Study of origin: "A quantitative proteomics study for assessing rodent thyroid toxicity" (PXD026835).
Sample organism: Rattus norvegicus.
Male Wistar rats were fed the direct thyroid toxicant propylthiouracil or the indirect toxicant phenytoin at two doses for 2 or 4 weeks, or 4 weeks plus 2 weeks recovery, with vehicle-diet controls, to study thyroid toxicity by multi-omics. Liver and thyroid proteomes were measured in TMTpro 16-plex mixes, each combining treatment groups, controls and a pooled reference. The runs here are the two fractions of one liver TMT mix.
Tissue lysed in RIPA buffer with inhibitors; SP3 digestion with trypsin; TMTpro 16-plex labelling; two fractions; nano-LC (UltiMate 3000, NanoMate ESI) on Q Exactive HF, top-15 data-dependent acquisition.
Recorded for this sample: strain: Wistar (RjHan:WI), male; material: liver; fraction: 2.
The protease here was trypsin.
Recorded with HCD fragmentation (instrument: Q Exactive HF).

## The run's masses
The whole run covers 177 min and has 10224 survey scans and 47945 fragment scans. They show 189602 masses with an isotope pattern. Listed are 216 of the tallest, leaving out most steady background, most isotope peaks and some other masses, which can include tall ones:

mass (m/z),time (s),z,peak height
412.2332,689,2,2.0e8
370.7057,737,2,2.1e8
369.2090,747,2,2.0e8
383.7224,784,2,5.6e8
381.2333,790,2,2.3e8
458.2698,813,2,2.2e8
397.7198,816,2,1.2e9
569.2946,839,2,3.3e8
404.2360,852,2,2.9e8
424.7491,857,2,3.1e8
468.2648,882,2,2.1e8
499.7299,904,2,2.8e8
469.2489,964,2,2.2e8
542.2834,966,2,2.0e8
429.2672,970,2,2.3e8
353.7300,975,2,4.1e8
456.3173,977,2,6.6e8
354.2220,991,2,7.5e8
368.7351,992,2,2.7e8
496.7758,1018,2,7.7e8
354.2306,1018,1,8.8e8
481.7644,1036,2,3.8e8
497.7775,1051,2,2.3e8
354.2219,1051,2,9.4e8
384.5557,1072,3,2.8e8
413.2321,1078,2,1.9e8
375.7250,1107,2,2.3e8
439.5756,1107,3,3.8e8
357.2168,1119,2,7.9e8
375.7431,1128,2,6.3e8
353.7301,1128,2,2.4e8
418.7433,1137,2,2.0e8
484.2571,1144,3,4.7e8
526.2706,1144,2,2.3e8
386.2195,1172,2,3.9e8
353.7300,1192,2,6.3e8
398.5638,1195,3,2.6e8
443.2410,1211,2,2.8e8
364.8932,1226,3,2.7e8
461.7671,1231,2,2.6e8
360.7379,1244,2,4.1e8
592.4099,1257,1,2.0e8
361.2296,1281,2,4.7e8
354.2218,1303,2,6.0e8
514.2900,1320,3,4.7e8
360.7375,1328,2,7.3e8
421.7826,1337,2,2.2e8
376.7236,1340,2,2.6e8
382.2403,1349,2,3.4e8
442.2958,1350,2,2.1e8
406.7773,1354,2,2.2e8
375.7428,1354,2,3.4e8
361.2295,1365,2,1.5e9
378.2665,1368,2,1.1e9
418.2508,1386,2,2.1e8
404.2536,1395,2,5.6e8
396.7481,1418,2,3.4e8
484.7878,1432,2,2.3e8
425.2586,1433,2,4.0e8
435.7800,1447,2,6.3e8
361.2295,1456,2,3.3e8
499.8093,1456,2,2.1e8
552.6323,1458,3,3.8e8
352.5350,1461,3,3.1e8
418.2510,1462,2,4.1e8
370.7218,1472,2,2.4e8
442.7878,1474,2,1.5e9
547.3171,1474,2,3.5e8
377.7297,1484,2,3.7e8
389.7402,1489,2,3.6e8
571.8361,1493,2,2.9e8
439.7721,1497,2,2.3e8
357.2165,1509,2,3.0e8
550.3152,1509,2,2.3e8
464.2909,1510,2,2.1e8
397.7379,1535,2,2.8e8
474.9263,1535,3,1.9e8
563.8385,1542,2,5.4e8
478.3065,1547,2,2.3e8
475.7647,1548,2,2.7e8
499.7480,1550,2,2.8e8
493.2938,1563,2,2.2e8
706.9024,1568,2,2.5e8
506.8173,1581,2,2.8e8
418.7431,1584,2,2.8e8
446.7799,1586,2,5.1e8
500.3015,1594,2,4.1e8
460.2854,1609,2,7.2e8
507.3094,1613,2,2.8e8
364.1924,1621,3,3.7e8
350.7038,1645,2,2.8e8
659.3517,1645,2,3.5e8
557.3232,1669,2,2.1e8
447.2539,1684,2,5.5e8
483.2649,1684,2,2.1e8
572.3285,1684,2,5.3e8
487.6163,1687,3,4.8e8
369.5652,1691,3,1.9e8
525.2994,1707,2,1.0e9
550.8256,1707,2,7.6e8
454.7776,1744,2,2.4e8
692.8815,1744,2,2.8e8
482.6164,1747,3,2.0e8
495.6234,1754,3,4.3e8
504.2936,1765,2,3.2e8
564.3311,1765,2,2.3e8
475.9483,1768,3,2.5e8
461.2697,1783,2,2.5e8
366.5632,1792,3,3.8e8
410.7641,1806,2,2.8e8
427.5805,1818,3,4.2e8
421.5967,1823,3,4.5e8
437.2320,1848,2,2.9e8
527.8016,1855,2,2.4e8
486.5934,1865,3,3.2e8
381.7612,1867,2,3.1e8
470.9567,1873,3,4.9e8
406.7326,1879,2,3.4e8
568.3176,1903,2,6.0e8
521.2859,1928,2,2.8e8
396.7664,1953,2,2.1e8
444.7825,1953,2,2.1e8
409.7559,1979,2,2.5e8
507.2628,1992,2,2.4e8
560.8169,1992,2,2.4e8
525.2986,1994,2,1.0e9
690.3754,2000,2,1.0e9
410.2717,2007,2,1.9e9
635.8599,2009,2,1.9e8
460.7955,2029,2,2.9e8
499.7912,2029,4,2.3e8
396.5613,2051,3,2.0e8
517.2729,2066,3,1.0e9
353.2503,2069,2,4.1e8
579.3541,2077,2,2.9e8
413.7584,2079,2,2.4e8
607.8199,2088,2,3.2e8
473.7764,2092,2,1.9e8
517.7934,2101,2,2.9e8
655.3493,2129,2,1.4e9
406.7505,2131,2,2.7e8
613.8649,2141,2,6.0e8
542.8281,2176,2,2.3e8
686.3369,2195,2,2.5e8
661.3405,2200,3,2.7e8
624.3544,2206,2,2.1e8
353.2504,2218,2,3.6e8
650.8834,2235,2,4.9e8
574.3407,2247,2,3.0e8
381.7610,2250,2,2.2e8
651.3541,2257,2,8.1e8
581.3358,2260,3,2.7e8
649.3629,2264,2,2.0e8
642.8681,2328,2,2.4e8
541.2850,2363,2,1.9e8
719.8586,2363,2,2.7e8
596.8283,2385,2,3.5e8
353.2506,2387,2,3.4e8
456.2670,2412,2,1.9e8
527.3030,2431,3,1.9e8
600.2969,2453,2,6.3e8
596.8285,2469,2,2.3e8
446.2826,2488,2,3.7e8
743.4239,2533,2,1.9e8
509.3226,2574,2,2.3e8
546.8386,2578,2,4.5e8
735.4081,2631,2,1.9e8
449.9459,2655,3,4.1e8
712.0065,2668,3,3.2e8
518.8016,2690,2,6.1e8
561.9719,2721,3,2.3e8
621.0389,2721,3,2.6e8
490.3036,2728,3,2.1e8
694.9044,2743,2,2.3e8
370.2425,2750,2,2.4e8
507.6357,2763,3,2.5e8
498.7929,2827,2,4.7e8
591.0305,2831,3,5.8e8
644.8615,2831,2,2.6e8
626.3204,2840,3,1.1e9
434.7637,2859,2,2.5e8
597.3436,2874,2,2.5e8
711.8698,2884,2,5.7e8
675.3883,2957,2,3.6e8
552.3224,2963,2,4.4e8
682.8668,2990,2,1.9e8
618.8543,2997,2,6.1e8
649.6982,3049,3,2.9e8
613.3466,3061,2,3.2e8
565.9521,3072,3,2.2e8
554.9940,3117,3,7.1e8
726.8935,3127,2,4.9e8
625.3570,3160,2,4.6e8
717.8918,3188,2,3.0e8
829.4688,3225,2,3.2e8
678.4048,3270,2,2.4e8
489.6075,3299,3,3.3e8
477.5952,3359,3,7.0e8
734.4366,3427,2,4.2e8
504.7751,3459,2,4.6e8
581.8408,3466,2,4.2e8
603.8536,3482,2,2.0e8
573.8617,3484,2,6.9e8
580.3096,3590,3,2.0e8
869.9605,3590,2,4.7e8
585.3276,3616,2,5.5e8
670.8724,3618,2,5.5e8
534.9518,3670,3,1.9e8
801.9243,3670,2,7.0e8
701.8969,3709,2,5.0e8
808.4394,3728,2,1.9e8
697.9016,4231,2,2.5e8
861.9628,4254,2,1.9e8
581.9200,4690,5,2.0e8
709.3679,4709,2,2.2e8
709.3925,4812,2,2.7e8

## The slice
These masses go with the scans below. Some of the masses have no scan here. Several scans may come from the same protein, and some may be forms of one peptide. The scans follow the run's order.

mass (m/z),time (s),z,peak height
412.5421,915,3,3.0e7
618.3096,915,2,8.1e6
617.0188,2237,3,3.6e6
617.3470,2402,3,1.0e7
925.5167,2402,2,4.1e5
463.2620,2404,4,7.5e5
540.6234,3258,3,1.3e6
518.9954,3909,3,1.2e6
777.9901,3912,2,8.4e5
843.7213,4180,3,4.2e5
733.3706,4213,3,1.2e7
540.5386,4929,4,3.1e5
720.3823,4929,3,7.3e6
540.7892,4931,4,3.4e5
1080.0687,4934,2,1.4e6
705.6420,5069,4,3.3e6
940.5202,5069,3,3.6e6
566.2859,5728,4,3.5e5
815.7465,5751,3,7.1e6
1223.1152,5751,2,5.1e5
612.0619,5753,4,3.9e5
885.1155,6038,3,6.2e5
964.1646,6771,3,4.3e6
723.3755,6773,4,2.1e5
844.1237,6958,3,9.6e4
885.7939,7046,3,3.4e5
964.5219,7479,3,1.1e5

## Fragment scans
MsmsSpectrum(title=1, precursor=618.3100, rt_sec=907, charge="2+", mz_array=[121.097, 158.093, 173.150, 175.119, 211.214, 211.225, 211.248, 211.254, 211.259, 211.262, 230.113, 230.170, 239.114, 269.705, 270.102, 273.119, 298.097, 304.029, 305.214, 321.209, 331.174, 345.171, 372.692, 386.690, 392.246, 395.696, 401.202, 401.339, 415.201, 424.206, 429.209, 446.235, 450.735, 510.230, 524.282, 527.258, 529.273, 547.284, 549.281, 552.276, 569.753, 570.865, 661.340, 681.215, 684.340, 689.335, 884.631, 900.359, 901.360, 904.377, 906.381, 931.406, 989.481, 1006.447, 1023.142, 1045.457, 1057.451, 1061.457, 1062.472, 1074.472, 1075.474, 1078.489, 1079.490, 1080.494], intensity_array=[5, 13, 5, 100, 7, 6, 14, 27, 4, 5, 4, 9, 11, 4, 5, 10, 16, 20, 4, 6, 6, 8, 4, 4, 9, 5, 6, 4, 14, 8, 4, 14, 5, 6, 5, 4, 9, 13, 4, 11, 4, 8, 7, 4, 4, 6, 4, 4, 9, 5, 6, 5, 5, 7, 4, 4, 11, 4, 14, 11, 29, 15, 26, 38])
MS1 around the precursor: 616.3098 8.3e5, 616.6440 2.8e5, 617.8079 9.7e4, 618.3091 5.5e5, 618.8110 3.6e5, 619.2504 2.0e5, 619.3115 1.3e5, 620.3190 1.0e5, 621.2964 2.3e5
Suggested sequence: [+304.2071]-SC[+57.0215]HTGVDR (confident)
Protein: Serotransferrin (Tf, P12346)
Peak assignments:
158.09 y1-NH3
175.12 y1
273.12 y2-NH3
305.21 intact tag
386.69 b4-H2O++
392.25 b1
395.70 b4++
415.20 b5-H2O++
424.21 b5++
429.21 y4-NH3
446.24 y4
524.28 a2
529.27 y5-H2O
547.28 y5
552.28 b2
661.34 a3
684.34 y6
689.34 b3

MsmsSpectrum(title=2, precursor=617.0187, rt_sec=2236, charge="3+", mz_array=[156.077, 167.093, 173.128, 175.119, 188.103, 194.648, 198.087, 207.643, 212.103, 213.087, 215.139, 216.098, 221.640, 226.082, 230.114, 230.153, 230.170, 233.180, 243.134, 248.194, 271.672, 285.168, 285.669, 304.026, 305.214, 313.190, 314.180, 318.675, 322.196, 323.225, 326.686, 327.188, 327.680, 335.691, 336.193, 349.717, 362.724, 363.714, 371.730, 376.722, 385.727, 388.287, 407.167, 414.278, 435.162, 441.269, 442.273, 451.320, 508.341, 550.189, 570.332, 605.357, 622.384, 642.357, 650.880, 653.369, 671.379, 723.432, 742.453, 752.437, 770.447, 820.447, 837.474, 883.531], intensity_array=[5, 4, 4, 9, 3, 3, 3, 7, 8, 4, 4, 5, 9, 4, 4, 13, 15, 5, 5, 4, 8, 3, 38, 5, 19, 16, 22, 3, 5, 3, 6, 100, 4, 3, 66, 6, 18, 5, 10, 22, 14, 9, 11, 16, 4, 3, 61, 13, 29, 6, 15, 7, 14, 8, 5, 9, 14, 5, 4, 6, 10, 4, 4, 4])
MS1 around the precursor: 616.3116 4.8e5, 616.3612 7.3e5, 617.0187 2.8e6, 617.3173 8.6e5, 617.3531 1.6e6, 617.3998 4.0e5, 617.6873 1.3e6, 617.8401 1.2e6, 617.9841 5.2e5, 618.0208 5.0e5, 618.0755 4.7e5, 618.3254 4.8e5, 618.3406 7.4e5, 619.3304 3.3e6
Suggested sequence: [+304.2071]-HQTVLENTNGK[+304.2071] (confident)
Protein: Serotransferrin (Tf, P12346)
Peak assignments:
188.10 int NT-CO
198.09 int NT-H2O
212.10 int QT-H2O
215.14 int LE-CO
216.10 int NT
221.64 b1++
230.11 int QT
243.13 int LE
285.67 b2++
305.21 intact tag
327.19 b3-H2O++
327.68 b3-NH3++
336.19 b3++
376.72 b4-H2O++
385.73 b4++
414.28 a1
442.27 b1
451.32 y1
508.34 y2
570.33 b2
605.36 y3-NH3
622.38 y3
653.37 b3-H2O
671.38 b3
723.43 y4
742.45 a4
752.44 b4-H2O
770.45 b4
820.45 y5-NH3
837.47 y5
883.53 b5

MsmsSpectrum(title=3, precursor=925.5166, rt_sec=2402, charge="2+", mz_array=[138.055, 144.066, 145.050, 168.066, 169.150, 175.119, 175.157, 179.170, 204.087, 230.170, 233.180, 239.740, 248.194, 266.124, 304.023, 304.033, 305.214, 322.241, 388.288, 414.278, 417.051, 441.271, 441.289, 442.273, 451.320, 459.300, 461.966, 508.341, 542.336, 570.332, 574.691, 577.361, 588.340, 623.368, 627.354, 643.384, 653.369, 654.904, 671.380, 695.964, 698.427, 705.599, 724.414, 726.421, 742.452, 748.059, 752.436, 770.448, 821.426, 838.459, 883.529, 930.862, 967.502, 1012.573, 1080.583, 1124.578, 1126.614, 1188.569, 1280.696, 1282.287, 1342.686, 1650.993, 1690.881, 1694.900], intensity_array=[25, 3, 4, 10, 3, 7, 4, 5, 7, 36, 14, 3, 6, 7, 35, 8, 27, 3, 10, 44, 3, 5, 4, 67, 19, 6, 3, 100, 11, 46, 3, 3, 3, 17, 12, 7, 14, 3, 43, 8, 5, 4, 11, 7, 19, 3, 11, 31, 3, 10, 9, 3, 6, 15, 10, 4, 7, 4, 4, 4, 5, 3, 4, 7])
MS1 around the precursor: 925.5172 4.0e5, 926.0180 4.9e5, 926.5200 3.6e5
Against scan 2, this peptide measures about 0.98 Da heavier. The peaks in common include that scan's b1, b2, b3, b4, b5, y1 and y2. Shifted by that mass: scan 2's y3 to 623.37, y4 to 724.41, y5 to 838.46.
Suggested sequence: [+304.2071]-HQTVLENTN[+0.9840]GK[+304.2071] (confident)
Protein: Serotransferrin (Tf, P12346)
Peak assignments:
305.21 intact tag
414.28 a1
442.27 b1
451.32 y1
508.34 y2
542.34 a2
570.33 b2
623.37 y3
643.38 a3
653.37 b3-H2O
671.38 b3
724.41 y4
742.45 a4
752.44 b4-H2O
770.45 b4
821.43 y5-NH3
838.46 y5
883.53 b5
967.50 y6
1012.57 b6
1080.58 y7
1126.61 b7
1280.70 y9
1342.69 b9

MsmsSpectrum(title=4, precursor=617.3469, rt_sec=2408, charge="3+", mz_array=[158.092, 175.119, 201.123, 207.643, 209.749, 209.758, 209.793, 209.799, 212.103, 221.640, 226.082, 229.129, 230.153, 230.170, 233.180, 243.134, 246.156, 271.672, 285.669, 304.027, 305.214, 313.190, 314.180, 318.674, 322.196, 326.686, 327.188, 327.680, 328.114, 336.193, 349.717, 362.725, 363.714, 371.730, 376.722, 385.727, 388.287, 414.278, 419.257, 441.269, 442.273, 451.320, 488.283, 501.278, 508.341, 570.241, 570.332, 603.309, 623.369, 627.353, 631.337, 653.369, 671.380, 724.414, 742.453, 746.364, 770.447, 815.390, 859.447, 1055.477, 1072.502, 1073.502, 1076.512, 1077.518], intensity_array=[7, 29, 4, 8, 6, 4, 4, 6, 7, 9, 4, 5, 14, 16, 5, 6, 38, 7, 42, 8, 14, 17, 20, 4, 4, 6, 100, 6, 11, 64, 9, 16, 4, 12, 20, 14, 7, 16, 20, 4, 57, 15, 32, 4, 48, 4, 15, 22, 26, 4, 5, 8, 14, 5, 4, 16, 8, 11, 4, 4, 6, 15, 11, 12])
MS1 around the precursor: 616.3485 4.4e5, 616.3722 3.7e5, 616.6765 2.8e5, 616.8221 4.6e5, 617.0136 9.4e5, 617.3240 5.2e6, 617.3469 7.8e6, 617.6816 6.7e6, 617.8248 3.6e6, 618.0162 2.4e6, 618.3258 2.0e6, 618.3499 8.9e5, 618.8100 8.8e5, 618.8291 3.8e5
The same neutral mass as scan 3, in a different charge state and at about the same time. The peaks in common include scan 3's b1, b2, b3, b4, y1, y2, y3 and y4.
Suggested sequence: [+304.2071]-HQTVLENTN[+0.9840]GK[+304.2071] (confident)
Protein: Serotransferrin (Tf, P12346)
Peak assignments:
201.12 int TV
221.64 b1++
243.13 int LE
285.67 b2++
305.21 intact tag
327.19 b3-H2O++
327.68 b3-NH3++
336.19 b3++
376.72 b4-H2O++
385.73 b4++
414.28 a1
442.27 b1
451.32 y1
508.34 y2
570.33 b2
623.37 y3
653.37 b3-H2O
671.38 b3
724.41 y4
742.45 a4
770.45 b4

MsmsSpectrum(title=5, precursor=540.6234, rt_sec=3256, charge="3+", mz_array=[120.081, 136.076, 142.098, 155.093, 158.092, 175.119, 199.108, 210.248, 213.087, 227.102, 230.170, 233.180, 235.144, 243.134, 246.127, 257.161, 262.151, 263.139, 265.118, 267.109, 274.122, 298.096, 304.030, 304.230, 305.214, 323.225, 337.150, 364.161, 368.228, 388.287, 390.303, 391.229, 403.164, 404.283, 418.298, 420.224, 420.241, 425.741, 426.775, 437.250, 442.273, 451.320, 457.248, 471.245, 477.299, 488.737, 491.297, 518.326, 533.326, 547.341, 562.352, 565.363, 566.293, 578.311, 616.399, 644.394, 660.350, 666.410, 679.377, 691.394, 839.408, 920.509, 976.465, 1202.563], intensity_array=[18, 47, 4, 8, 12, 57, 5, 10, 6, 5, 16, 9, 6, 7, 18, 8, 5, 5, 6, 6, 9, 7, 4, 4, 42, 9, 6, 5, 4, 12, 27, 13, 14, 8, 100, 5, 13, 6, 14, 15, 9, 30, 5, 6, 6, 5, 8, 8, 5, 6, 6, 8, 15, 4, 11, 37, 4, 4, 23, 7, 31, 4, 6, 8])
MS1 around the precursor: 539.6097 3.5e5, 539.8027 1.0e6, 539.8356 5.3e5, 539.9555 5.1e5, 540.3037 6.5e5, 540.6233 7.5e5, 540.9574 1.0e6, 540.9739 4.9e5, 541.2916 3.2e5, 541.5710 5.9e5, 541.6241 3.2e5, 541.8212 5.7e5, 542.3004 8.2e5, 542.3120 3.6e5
Suggested sequence: [+304.2071]-LPEHC[+57.0215]IEYVR (confident)
Protein: NEDD8-activating enzyme E1 catalytic subunit (Uba3, Q99MI7)
Peak assignments:
136.08 Imm-Y
158.09 y1-NH3
175.12 y1
199.11 int PE-CO
227.10 int PE
235.14 int YV-CO
243.13 int IE
246.13 int C[+57.0215]I-CO
257.16 y2-NH3
263.14 int YV
267.11 int EH
274.12 int C[+57.0215]I
298.10 int HC[+57.0215]
305.21 intact tag
364.16 int PEH
390.30 a1
391.23 b4++
403.16 int C[+57.0215]IE
418.30 b1
420.22 y3-NH3
437.25 y3
471.25 b5++
488.74 y7++
566.29 y4
616.40 a3
644.39 b3
679.38 y5
839.41 y6
976.47 y7
1202.56 y9

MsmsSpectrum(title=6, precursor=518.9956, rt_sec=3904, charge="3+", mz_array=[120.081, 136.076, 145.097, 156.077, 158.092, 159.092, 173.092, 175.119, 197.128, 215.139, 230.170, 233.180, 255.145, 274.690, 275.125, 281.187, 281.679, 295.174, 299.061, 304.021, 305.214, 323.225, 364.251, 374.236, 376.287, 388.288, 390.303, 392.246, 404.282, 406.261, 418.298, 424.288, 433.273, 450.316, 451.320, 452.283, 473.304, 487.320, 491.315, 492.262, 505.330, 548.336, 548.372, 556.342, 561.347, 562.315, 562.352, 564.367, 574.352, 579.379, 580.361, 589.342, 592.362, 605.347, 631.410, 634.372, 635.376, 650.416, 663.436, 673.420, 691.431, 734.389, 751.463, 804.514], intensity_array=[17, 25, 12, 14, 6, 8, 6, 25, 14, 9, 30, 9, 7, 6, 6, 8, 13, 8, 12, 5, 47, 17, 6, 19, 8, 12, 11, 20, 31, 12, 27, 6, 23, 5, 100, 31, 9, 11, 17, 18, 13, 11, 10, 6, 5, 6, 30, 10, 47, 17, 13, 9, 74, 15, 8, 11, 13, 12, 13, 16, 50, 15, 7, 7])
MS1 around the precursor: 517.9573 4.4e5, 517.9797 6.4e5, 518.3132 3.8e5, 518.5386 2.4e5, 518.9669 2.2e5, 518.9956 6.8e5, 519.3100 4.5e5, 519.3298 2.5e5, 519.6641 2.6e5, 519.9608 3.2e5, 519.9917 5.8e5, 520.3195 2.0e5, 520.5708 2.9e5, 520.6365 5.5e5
Suggested sequence: [+304.2071]-VSTVLTAQK[+304.2071] (confident)
Protein: Serotransferrin (Tf, P12346)
Peak assignments:
145.10 int TA-CO
173.09 int TA
197.13 int LT-H2O
215.14 int LT
281.68 y2-NH3++
305.21 intact tag
376.29 a1
404.28 b1
451.32 y1
473.30 b2-H2O
491.32 b2
562.35 y2-NH3
564.37 a3
574.35 b3-H2O
579.38 y2
592.36 b3
650.42 y3
663.44 a4
673.42 b4-H2O
691.43 b4
751.46 y4
804.51 b5

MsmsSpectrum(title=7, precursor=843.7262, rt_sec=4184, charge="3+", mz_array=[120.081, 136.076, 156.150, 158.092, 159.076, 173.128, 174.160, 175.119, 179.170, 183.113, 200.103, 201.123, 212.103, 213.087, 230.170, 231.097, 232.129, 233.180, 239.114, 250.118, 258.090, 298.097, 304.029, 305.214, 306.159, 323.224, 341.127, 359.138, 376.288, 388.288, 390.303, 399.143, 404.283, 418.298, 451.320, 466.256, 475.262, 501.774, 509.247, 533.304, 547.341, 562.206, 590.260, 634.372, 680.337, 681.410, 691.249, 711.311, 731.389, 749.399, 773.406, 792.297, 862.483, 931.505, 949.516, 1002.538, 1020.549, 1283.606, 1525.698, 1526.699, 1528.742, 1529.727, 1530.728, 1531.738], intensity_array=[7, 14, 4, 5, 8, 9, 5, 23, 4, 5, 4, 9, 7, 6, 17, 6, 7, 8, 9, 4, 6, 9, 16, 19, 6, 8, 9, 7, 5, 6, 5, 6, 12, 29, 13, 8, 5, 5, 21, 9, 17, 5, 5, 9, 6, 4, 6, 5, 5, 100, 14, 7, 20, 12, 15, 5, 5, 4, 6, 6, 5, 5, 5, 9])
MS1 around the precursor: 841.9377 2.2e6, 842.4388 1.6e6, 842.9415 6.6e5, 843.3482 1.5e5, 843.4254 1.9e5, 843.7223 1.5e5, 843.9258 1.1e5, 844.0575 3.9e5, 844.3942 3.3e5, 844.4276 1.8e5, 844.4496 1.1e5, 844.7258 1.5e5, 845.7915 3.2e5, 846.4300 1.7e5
Suggested sequence: no confident match

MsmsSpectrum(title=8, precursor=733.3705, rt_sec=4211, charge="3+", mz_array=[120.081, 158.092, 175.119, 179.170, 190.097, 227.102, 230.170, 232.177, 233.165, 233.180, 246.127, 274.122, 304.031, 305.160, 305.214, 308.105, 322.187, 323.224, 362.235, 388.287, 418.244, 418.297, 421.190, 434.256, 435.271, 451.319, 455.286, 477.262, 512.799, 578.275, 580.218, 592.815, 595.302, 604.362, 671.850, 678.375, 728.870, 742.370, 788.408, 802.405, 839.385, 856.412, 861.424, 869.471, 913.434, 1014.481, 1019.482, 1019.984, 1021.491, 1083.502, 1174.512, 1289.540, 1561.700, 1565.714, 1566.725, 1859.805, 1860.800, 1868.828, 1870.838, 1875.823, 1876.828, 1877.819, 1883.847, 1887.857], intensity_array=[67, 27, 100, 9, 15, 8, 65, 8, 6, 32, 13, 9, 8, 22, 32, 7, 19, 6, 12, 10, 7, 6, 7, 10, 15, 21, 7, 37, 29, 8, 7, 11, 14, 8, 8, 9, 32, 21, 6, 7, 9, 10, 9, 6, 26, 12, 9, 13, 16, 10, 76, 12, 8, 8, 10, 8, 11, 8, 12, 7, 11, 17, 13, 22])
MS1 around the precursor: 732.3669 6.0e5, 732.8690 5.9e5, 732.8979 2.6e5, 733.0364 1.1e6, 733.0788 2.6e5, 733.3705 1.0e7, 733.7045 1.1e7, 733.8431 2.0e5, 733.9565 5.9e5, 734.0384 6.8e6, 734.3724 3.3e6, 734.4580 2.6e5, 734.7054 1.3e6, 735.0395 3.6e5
Suggested sequence: [+304.2071]-GDK[+304.2071]DC[+57.0215]TGNFC[+57.0215]LFR (confident)
Protein: Serotransferrin (Tf, P12346)
Peak assignments:
120.08 Imm-F
158.09 y1-NH3
175.12 y1
246.13 int C[+57.0215]L-CO
274.12 int C[+57.0215]L
305.16 y2-NH3
305.21 intact tag
308.11 int FC[+57.0215]
322.19 y2
362.24 b1
418.24 y3-NH3
421.19 int FC[+57.0215]L
435.27 y3
455.29 b3++
477.26 b2
512.80 b4++
578.28 y4-NH3
592.82 b5++
595.30 y4
671.85 b7++
728.87 b8++
742.37 y5
802.41 b9++
839.39 y6-NH3
856.41 y6
861.42 y11++
913.43 y7
1014.48 y8
1174.51 y9
1289.54 y10

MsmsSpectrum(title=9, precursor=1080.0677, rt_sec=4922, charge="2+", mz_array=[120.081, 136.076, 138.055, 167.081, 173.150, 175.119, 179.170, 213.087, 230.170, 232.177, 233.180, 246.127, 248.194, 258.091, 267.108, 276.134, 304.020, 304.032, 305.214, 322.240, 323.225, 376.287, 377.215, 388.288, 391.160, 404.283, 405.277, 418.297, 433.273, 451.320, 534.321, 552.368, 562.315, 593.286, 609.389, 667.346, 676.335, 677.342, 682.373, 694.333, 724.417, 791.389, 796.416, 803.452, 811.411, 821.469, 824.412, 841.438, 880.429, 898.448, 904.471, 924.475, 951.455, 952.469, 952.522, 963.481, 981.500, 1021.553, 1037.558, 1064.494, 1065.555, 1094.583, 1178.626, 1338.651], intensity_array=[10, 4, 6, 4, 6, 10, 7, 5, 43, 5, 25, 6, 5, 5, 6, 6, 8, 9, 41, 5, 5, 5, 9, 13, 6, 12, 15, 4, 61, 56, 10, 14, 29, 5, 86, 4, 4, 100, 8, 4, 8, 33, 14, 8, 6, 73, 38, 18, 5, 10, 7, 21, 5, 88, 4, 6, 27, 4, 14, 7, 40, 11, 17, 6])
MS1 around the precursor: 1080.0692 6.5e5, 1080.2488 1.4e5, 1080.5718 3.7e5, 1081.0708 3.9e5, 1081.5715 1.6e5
Suggested sequence: [+304.2071]-QEDFQLLC[+57.0215]PDGTK[+304.2071] (confident)
Protein: Serotransferrin (Tf, P12346)
Peak assignments:
120.08 Imm-F
213.09 int PD
258.09 int C[+57.0215]P
276.13 int FQ
305.21 intact tag
391.16 int DFQ
405.28 a1
433.27 b1
451.32 y1
534.32 a2
552.37 y2
562.32 b2
609.39 y3
677.34 b3
724.42 y4
796.42 a4
803.45 y5-H2O
821.47 y5
824.41 b4
924.48 a5
952.47 b5
963.48 y6-H2O
981.50 y6
1037.56 a6
1065.56 b6
1094.58 y7

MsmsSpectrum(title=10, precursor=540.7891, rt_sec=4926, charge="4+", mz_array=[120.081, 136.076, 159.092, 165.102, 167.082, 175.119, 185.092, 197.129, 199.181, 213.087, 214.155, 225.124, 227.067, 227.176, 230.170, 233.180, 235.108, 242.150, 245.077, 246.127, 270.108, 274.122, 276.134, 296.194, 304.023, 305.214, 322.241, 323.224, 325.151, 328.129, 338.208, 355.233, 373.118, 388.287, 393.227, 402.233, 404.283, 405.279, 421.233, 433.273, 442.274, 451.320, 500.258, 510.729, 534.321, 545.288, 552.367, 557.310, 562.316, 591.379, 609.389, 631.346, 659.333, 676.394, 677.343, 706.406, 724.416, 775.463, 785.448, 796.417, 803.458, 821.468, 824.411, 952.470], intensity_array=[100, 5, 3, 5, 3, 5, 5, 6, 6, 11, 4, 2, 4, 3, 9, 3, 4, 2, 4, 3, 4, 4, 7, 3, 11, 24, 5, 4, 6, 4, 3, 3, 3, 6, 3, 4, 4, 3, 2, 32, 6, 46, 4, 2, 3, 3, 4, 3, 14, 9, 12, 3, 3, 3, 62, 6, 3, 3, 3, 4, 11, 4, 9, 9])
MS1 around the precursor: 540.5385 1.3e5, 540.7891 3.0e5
Suggested sequence: [+304.2071]-QEDFQLLC[+57.0215]PDGTK[+304.2071] at M+1 (confident)
Protein: Serotransferrin (Tf, P12346)
Peak assignments:
120.08 Imm-F
185.09 int PD-CO
199.18 int LL-CO
213.09 int PD
214.16 int QL-CO
227.07 int ED-H2O
227.18 int LL
242.15 int QL
245.08 int ED
246.13 int LC[+57.0215]-CO
270.11 int PDG
274.12 int LC[+57.0215]
276.13 int FQ
296.19 y3-H2O++
305.21 intact tag
355.23 int QLL
373.12 int C[+57.0215]PD
402.23 y5-H2O++
405.28 a1
433.27 b1
451.32 y1
534.32 a2
545.29 b2-NH3
552.37 y2
562.32 b2
591.38 y3-H2O
609.39 y3
659.33 b3-H2O
677.34 b3
706.41 y4-H2O
724.42 y4
796.42 a4
803.46 y5-H2O
821.47 y5
824.41 b4
952.47 b5

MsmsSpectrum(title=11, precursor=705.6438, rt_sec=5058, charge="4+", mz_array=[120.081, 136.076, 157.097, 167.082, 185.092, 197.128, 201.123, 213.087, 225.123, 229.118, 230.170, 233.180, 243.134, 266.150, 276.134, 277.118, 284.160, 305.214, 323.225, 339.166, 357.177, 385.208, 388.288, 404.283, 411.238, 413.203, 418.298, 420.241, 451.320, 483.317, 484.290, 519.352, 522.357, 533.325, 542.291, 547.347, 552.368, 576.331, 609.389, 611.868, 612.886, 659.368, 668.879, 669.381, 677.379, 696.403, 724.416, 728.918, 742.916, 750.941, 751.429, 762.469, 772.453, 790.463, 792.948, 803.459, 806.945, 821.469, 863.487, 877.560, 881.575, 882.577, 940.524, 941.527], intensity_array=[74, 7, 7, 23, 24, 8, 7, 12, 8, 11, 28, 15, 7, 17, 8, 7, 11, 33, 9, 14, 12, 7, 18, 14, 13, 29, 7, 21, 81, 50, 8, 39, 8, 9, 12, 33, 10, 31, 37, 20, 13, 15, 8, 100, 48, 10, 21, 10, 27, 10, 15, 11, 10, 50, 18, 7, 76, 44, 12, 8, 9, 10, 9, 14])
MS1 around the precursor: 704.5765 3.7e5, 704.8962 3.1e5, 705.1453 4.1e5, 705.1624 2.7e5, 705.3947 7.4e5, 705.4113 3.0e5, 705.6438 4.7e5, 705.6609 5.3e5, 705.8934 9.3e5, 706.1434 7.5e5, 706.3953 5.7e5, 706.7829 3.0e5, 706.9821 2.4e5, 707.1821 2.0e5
Relative to scan 9, this peptide measures about 660.43 Da heavier. The peaks in common include that scan's y1, y2, y3, y4 and y5.
Suggested sequence: [+304.2071]-DLK[+304.2071]QEDFQLLC[+57.0215]PDGTK[+304.2071] (confident)
Protein: Serotransferrin (Tf, P12346)
Peak assignments:
120.08 Imm-F
185.09 int PD-CO
213.09 int PD
276.13 int FQ
305.21 intact tag
411.24 y5++
420.24 b1
451.32 y1
483.32 b3++
533.33 b2
547.35 b4++
552.37 y2
609.39 y3
611.87 b5++
659.37 y9-H2O++
669.38 b6++
724.42 y4
742.92 b7++
803.46 y5-H2O
806.95 b8++
821.47 y5
863.49 b9++
940.52 precursor+++

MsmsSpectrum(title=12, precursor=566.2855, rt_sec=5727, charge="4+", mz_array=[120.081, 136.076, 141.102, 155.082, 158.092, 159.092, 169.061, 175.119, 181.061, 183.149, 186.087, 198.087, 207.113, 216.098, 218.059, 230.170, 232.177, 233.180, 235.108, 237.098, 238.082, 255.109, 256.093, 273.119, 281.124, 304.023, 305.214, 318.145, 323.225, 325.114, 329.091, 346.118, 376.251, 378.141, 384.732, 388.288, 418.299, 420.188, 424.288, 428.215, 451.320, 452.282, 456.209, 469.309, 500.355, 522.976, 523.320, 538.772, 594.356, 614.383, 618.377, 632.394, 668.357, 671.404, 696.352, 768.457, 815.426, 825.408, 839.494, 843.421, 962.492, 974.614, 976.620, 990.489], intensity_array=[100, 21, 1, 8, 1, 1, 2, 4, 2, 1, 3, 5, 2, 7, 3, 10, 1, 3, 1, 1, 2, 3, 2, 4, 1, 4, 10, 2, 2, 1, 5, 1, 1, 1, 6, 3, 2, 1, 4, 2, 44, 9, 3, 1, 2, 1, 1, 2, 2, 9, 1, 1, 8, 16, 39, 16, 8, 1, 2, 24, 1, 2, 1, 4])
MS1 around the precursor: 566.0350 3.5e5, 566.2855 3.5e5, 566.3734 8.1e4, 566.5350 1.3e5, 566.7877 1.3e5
Suggested sequence: [+304.2071]-FDEFFSQGC[+57.0215]APGYK[+304.2071] at M+1 (confident)
Protein: Serotransferrin (Tf, P12346)
Peak assignments:
120.08 Imm-F
136.08 Imm-Y
155.08 int PG
158.09 int QG-CO
186.09 int QG
198.09 int SQ-H2O
207.11 int FS-CO
216.10 int SQ
218.06 int GC[+57.0215]
235.11 int FS
255.11 int SQG-H2O
273.12 int SQG
305.21 intact tag
318.15 int PGY
346.12 int QGC[+57.0215]
384.73 y4++
420.19 int FSQG
424.29 a1
451.32 y1
452.28 b1
614.38 y2
668.36 a3
671.40 y3
696.35 b3
768.46 y4
815.43 a4
825.41 b4-H2O
839.49 y5
843.42 b4
962.49 a5
990.49 b5

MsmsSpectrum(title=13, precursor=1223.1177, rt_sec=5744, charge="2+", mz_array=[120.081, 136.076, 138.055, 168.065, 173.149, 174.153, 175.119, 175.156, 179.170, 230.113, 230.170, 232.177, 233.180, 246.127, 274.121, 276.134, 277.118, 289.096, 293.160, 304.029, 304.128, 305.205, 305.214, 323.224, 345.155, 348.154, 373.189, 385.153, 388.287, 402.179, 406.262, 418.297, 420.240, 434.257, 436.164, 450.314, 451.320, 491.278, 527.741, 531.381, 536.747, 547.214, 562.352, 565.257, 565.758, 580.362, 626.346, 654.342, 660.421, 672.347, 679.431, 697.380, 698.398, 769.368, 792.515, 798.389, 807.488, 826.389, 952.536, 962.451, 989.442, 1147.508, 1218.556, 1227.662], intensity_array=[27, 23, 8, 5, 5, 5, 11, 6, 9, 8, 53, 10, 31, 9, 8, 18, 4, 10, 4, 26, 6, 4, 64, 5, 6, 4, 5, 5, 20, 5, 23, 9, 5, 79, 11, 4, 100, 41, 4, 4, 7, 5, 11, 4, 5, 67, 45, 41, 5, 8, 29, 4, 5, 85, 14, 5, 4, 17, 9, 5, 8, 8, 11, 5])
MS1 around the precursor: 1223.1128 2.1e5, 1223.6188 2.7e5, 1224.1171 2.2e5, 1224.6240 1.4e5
Suggested sequence: [+304.2071]-EGYN[+0.9840]GYTGAFQC[+57.0215]LVEK[+304.2071] (confident)
Protein: Serotransferrin (Tf, P12346)
Peak assignments:
120.08 Imm-F
136.08 Imm-Y
230.11 int TGA
246.13 int C[+57.0215]L-CO
274.12 int C[+57.0215]L
276.13 int FQ
289.10 int QC[+57.0215]
305.21 intact tag
373.19 int C[+57.0215]LV
402.18 int QC[+57.0215]L
406.26 a1
434.26 b1
436.16 int FQC[+57.0215]
451.32 y1
491.28 b2
562.35 y2-H2O
580.36 y2
626.35 a3
654.34 b3
679.43 y3
769.37 b4
792.52 y4
826.39 b5
952.54 y5
1218.56 b9
1227.66 y7

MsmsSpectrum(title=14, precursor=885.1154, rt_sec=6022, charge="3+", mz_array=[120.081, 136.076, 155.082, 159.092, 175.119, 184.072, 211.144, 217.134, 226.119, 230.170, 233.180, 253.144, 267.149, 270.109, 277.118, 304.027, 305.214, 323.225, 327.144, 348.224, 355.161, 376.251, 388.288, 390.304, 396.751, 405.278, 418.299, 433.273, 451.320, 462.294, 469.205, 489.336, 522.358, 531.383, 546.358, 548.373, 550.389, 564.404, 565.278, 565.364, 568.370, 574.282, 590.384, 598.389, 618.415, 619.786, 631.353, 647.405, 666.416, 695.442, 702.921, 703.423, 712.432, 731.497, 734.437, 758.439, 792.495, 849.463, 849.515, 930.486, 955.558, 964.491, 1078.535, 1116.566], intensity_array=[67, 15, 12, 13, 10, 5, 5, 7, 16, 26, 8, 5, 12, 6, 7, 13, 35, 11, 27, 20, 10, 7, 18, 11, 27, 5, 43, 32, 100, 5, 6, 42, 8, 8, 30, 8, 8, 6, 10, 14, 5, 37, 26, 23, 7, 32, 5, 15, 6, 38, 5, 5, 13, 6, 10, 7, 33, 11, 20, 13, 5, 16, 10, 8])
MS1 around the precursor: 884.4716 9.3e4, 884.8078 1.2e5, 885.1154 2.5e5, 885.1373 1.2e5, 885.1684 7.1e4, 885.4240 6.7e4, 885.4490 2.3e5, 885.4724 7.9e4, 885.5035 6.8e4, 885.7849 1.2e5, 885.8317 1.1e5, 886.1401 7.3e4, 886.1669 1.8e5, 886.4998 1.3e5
Suggested sequence: unidentified
Several fragments fit a peptide of similar m/z: [+304.2071]-LATGSDDNC[+57.0215]AAFFEGPPFK[+304.2071] [z=3] - y1 451.32, b2 489.34, b3 590.38, y2 598.39, b4 647.41, y3 695.44, b5 734.44, y4 792.50, b6 849.46, y5 849.52, b7 964.49, b8 1078.54

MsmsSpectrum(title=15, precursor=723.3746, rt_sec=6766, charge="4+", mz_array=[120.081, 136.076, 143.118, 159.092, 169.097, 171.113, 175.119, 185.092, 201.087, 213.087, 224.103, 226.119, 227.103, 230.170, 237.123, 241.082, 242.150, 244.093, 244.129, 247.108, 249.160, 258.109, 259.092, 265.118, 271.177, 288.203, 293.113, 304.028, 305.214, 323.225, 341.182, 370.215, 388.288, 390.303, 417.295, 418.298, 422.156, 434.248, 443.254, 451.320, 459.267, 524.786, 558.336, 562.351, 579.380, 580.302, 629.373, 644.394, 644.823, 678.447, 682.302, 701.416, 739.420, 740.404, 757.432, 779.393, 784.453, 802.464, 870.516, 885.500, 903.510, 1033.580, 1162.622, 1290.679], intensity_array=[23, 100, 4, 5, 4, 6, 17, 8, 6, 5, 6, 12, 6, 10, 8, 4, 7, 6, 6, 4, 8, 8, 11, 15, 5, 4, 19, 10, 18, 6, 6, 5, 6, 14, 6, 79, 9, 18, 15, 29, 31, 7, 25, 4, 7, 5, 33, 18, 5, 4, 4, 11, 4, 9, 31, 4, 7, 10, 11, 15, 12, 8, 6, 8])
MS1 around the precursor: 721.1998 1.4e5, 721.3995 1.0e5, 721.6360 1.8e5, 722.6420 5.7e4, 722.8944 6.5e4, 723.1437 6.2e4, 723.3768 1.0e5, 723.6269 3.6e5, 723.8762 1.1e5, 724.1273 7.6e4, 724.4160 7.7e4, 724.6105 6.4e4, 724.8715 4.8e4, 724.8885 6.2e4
Suggested sequence: [+304.2071]-LPEGTTYEEYLGAEYLQAVGNIR (confident)
Protein: Serotransferrin (Tf, P12346)
Peak assignments:
136.08 Imm-Y
143.12 int LG-CO
171.11 int LG
175.12 y1
201.09 int AE
227.10 int PE
237.12 int TY-CO
241.08 int EE-H2O
242.15 int LQ
247.11 int TY-H2O
258.11 int GAE
259.09 int EE
265.12 int TY
271.18 y2-NH3
288.20 y2
293.11 int YE
305.21 intact tag
390.30 a1
418.30 b1
422.16 int YEE
459.27 y4
558.34 y5
629.37 y6
644.39 b3
701.42 b4
740.40 y7-NH3
757.43 y7
784.45 b5-H2O
802.46 b5
870.52 y8
885.50 b6-H2O
903.51 b6
1033.58 y9
1162.62 y10
1290.68 y12

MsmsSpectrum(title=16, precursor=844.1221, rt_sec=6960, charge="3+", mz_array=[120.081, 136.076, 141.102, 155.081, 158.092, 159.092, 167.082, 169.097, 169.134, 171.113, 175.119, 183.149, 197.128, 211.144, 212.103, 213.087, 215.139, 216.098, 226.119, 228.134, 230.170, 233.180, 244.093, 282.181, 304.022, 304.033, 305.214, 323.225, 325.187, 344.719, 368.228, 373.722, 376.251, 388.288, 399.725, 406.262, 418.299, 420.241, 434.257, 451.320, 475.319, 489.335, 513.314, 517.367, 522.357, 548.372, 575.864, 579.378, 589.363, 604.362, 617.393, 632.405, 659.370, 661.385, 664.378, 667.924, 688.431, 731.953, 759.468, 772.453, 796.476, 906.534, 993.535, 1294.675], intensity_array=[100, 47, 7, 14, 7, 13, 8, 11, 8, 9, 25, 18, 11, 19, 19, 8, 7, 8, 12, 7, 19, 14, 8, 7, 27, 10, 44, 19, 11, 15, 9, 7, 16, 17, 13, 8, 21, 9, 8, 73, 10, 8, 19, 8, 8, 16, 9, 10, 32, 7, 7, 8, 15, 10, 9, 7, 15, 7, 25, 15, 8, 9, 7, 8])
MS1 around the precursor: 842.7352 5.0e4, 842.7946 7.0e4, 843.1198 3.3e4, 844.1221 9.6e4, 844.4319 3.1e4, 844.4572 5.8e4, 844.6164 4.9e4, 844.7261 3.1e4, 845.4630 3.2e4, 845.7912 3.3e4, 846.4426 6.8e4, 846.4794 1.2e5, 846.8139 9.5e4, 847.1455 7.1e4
Suggested sequence: [+304.2071]-AVNVAFLGC[+57.0215]PGFTEVLQTFR (confident)
Protein: D-2-hydroxyglutarate dehydrogenase, mitochondrial (D2hgdh, P84850)
Peak assignments:
120.08 Imm-F
158.09 y1-NH3
175.12 y1
305.21 intact tag
376.25 b1
475.32 b2
589.36 b3
664.38 y5
688.43 b4
759.47 b5
906.53 b6
993.54 y8
1294.68 y11

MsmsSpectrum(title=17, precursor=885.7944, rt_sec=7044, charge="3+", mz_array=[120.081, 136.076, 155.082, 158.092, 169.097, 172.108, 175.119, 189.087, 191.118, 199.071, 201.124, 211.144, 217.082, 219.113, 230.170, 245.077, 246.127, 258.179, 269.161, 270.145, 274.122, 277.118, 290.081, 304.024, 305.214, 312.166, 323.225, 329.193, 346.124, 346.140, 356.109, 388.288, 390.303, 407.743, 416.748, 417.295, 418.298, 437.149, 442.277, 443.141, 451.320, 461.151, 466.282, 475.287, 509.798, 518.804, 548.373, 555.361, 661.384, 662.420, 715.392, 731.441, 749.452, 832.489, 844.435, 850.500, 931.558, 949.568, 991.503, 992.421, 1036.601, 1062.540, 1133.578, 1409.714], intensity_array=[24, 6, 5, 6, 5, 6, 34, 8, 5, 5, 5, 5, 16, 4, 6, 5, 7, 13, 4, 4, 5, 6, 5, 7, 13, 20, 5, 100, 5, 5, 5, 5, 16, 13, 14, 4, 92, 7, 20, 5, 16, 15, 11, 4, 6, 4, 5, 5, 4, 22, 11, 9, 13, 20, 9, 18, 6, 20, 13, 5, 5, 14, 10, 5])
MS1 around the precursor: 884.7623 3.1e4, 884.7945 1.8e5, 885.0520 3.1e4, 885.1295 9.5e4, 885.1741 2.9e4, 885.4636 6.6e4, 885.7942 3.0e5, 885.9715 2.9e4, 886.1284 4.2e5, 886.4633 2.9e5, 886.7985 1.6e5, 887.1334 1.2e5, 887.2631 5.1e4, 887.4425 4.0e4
Suggested sequence: [+304.2071]-LPFSTVSEEDLAAFEC[+57.0215]IIPGR (confident)
Protein: D-2-hydroxyglutarate dehydrogenase, mitochondrial (D2hgdh, P84850)
Peak assignments:
120.08 Imm-F
155.08 int PG
158.09 y1-NH3
175.12 y1
189.09 int ST
191.12 int AF-CO
199.07 int SE-H2O
201.12 int TV
211.14 int IP
217.08 int SE
219.11 int AF
245.08 int ED
246.13 int C[+57.0215]I-CO
274.12 int C[+57.0215]I
277.12 int FE
290.08 int EC[+57.0215]
305.21 intact tag
312.17 y3-NH3
329.19 y3
346.12 int SEE
390.30 a1
418.30 b1
437.15 int FEC[+57.0215]
442.28 y4
461.15 int SEED
555.36 y5
662.42 b3
715.39 y6
731.44 b4-H2O
749.45 b4
832.49 b5-H2O
844.44 y7
850.50 b5
931.56 b6-H2O
949.57 b6
991.50 y8
1036.60 b7
1062.54 y9
1133.58 y10
1409.71 b10

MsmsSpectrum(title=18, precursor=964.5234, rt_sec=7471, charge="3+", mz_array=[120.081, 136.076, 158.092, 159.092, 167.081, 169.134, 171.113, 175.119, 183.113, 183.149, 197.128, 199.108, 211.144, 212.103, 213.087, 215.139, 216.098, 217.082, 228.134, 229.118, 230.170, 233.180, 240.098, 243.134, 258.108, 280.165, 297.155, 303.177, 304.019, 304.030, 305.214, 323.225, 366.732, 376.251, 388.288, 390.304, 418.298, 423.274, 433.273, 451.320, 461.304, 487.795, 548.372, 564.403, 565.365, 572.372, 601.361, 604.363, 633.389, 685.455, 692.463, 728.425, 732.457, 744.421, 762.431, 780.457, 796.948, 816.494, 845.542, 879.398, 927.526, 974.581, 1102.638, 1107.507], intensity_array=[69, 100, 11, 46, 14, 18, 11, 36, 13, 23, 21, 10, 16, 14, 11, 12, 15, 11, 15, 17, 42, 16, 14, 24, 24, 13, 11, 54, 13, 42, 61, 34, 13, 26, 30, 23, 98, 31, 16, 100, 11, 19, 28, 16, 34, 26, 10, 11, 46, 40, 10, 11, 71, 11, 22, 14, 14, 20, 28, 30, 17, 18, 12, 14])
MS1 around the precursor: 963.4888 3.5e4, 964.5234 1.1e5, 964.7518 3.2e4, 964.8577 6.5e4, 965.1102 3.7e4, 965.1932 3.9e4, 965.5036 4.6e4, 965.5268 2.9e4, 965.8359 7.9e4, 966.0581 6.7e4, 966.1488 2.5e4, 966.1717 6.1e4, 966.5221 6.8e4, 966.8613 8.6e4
Suggested sequence: [+304.2071]-LTNVLEQVLNSGLVIDGTMATDQR (fairly confident)
Protein: D-2-hydroxyglutarate dehydrogenase, mitochondrial (D2hgdh, P84850)
Peak assignments:
158.09 y1-NH3
175.12 y1
303.18 y2
305.21 intact tag
390.30 a1
418.30 b1
633.39 b3
732.46 b4
845.54 b5
879.40 y8
974.58 b6
1102.64 b7
1107.51 y10

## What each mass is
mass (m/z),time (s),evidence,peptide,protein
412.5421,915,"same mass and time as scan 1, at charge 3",[+304.2071]-SC[+57.0215]HTGVDR,Tf
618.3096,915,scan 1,[+304.2071]-SC[+57.0215]HTGVDR,Tf
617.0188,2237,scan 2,[+304.2071]-HQTVLENTNGK[+304.2071],Tf
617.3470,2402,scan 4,[+304.2071]-HQTVLENTN[+0.9840]GK[+304.2071],Tf
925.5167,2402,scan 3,[+304.2071]-HQTVLENTN[+0.9840]GK[+304.2071],Tf
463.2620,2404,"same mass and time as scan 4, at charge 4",[+304.2071]-HQTVLENTN[+0.9840]GK[+304.2071],Tf
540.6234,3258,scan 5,[+304.2071]-LPEHC[+57.0215]IEYVR,Uba3
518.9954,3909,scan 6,[+304.2071]-VSTVLTAQK[+304.2071],Tf
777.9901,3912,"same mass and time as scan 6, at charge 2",[+304.2071]-VSTVLTAQK[+304.2071],Tf
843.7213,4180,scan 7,unlabelled,-
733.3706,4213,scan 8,[+304.2071]-GDK[+304.2071]DC[+57.0215]TGNFC[+57.0215]LFR,Tf
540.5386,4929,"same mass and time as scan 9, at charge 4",[+304.2071]-QEDFQLLC[+57.0215]PDGTK[+304.2071],Tf
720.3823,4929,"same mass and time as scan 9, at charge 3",[+304.2071]-QEDFQLLC[+57.0215]PDGTK[+304.2071],Tf
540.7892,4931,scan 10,[+304.2071]-QEDFQLLC[+57.0215]PDGTK[+304.2071] at M+1,Tf
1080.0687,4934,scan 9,[+304.2071]-QEDFQLLC[+57.0215]PDGTK[+304.2071],Tf
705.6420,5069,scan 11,[+304.2071]-DLK[+304.2071]QEDFQLLC[+57.0215]PDGTK[+304.2071],Tf
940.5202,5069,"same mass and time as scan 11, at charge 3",[+304.2071]-DLK[+304.2071]QEDFQLLC[+57.0215]PDGTK[+304.2071],Tf
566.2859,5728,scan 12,[+304.2071]-FDEFFSQGC[+57.0215]APGYK[+304.2071] at M+1,Tf
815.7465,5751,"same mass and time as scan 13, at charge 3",[+304.2071]-EGYN[+0.9840]GYTGAFQC[+57.0215]LVEK[+304.2071],Tf
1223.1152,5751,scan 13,[+304.2071]-EGYN[+0.9840]GYTGAFQC[+57.0215]LVEK[+304.2071],Tf
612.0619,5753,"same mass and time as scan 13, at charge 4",[+304.2071]-EGYN[+0.9840]GYTGAFQC[+57.0215]LVEK[+304.2071],Tf
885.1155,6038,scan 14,unlabelled,-
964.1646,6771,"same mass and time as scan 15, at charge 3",[+304.2071]-LPEGTTYEEYLGAEYLQAVGNIR,Tf
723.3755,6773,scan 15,[+304.2071]-LPEGTTYEEYLGAEYLQAVGNIR,Tf
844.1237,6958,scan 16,[+304.2071]-AVNVAFLGC[+57.0215]PGFTEVLQTFR,D2hgdh
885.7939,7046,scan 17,[+304.2071]-LPFSTVSEEDLAAFEC[+57.0215]IIPGR,D2hgdh
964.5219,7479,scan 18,[+304.2071]-LTNVLEQVLNSGLVIDGTMATDQR,D2hgdh

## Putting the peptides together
- Scans 1, 2, 3, 4, 6, 8, 9, 10, 11, 12, 13 and 15: 9 peptides of Serotransferrin (Tf, P12346). These scans cover residues 470-477, 497-510, 531-546, 554-564, 572-587, 616-624, 630-642 and 660-682 of its 698 residues.
- Scans 16, 17 and 18: 3 peptides of D-2-hydroxyglutarate dehydrogenase, mitochondrial (D2hgdh, P84850). These scans cover residues 71-91, 292-311 and 368-391 of its 535 residues.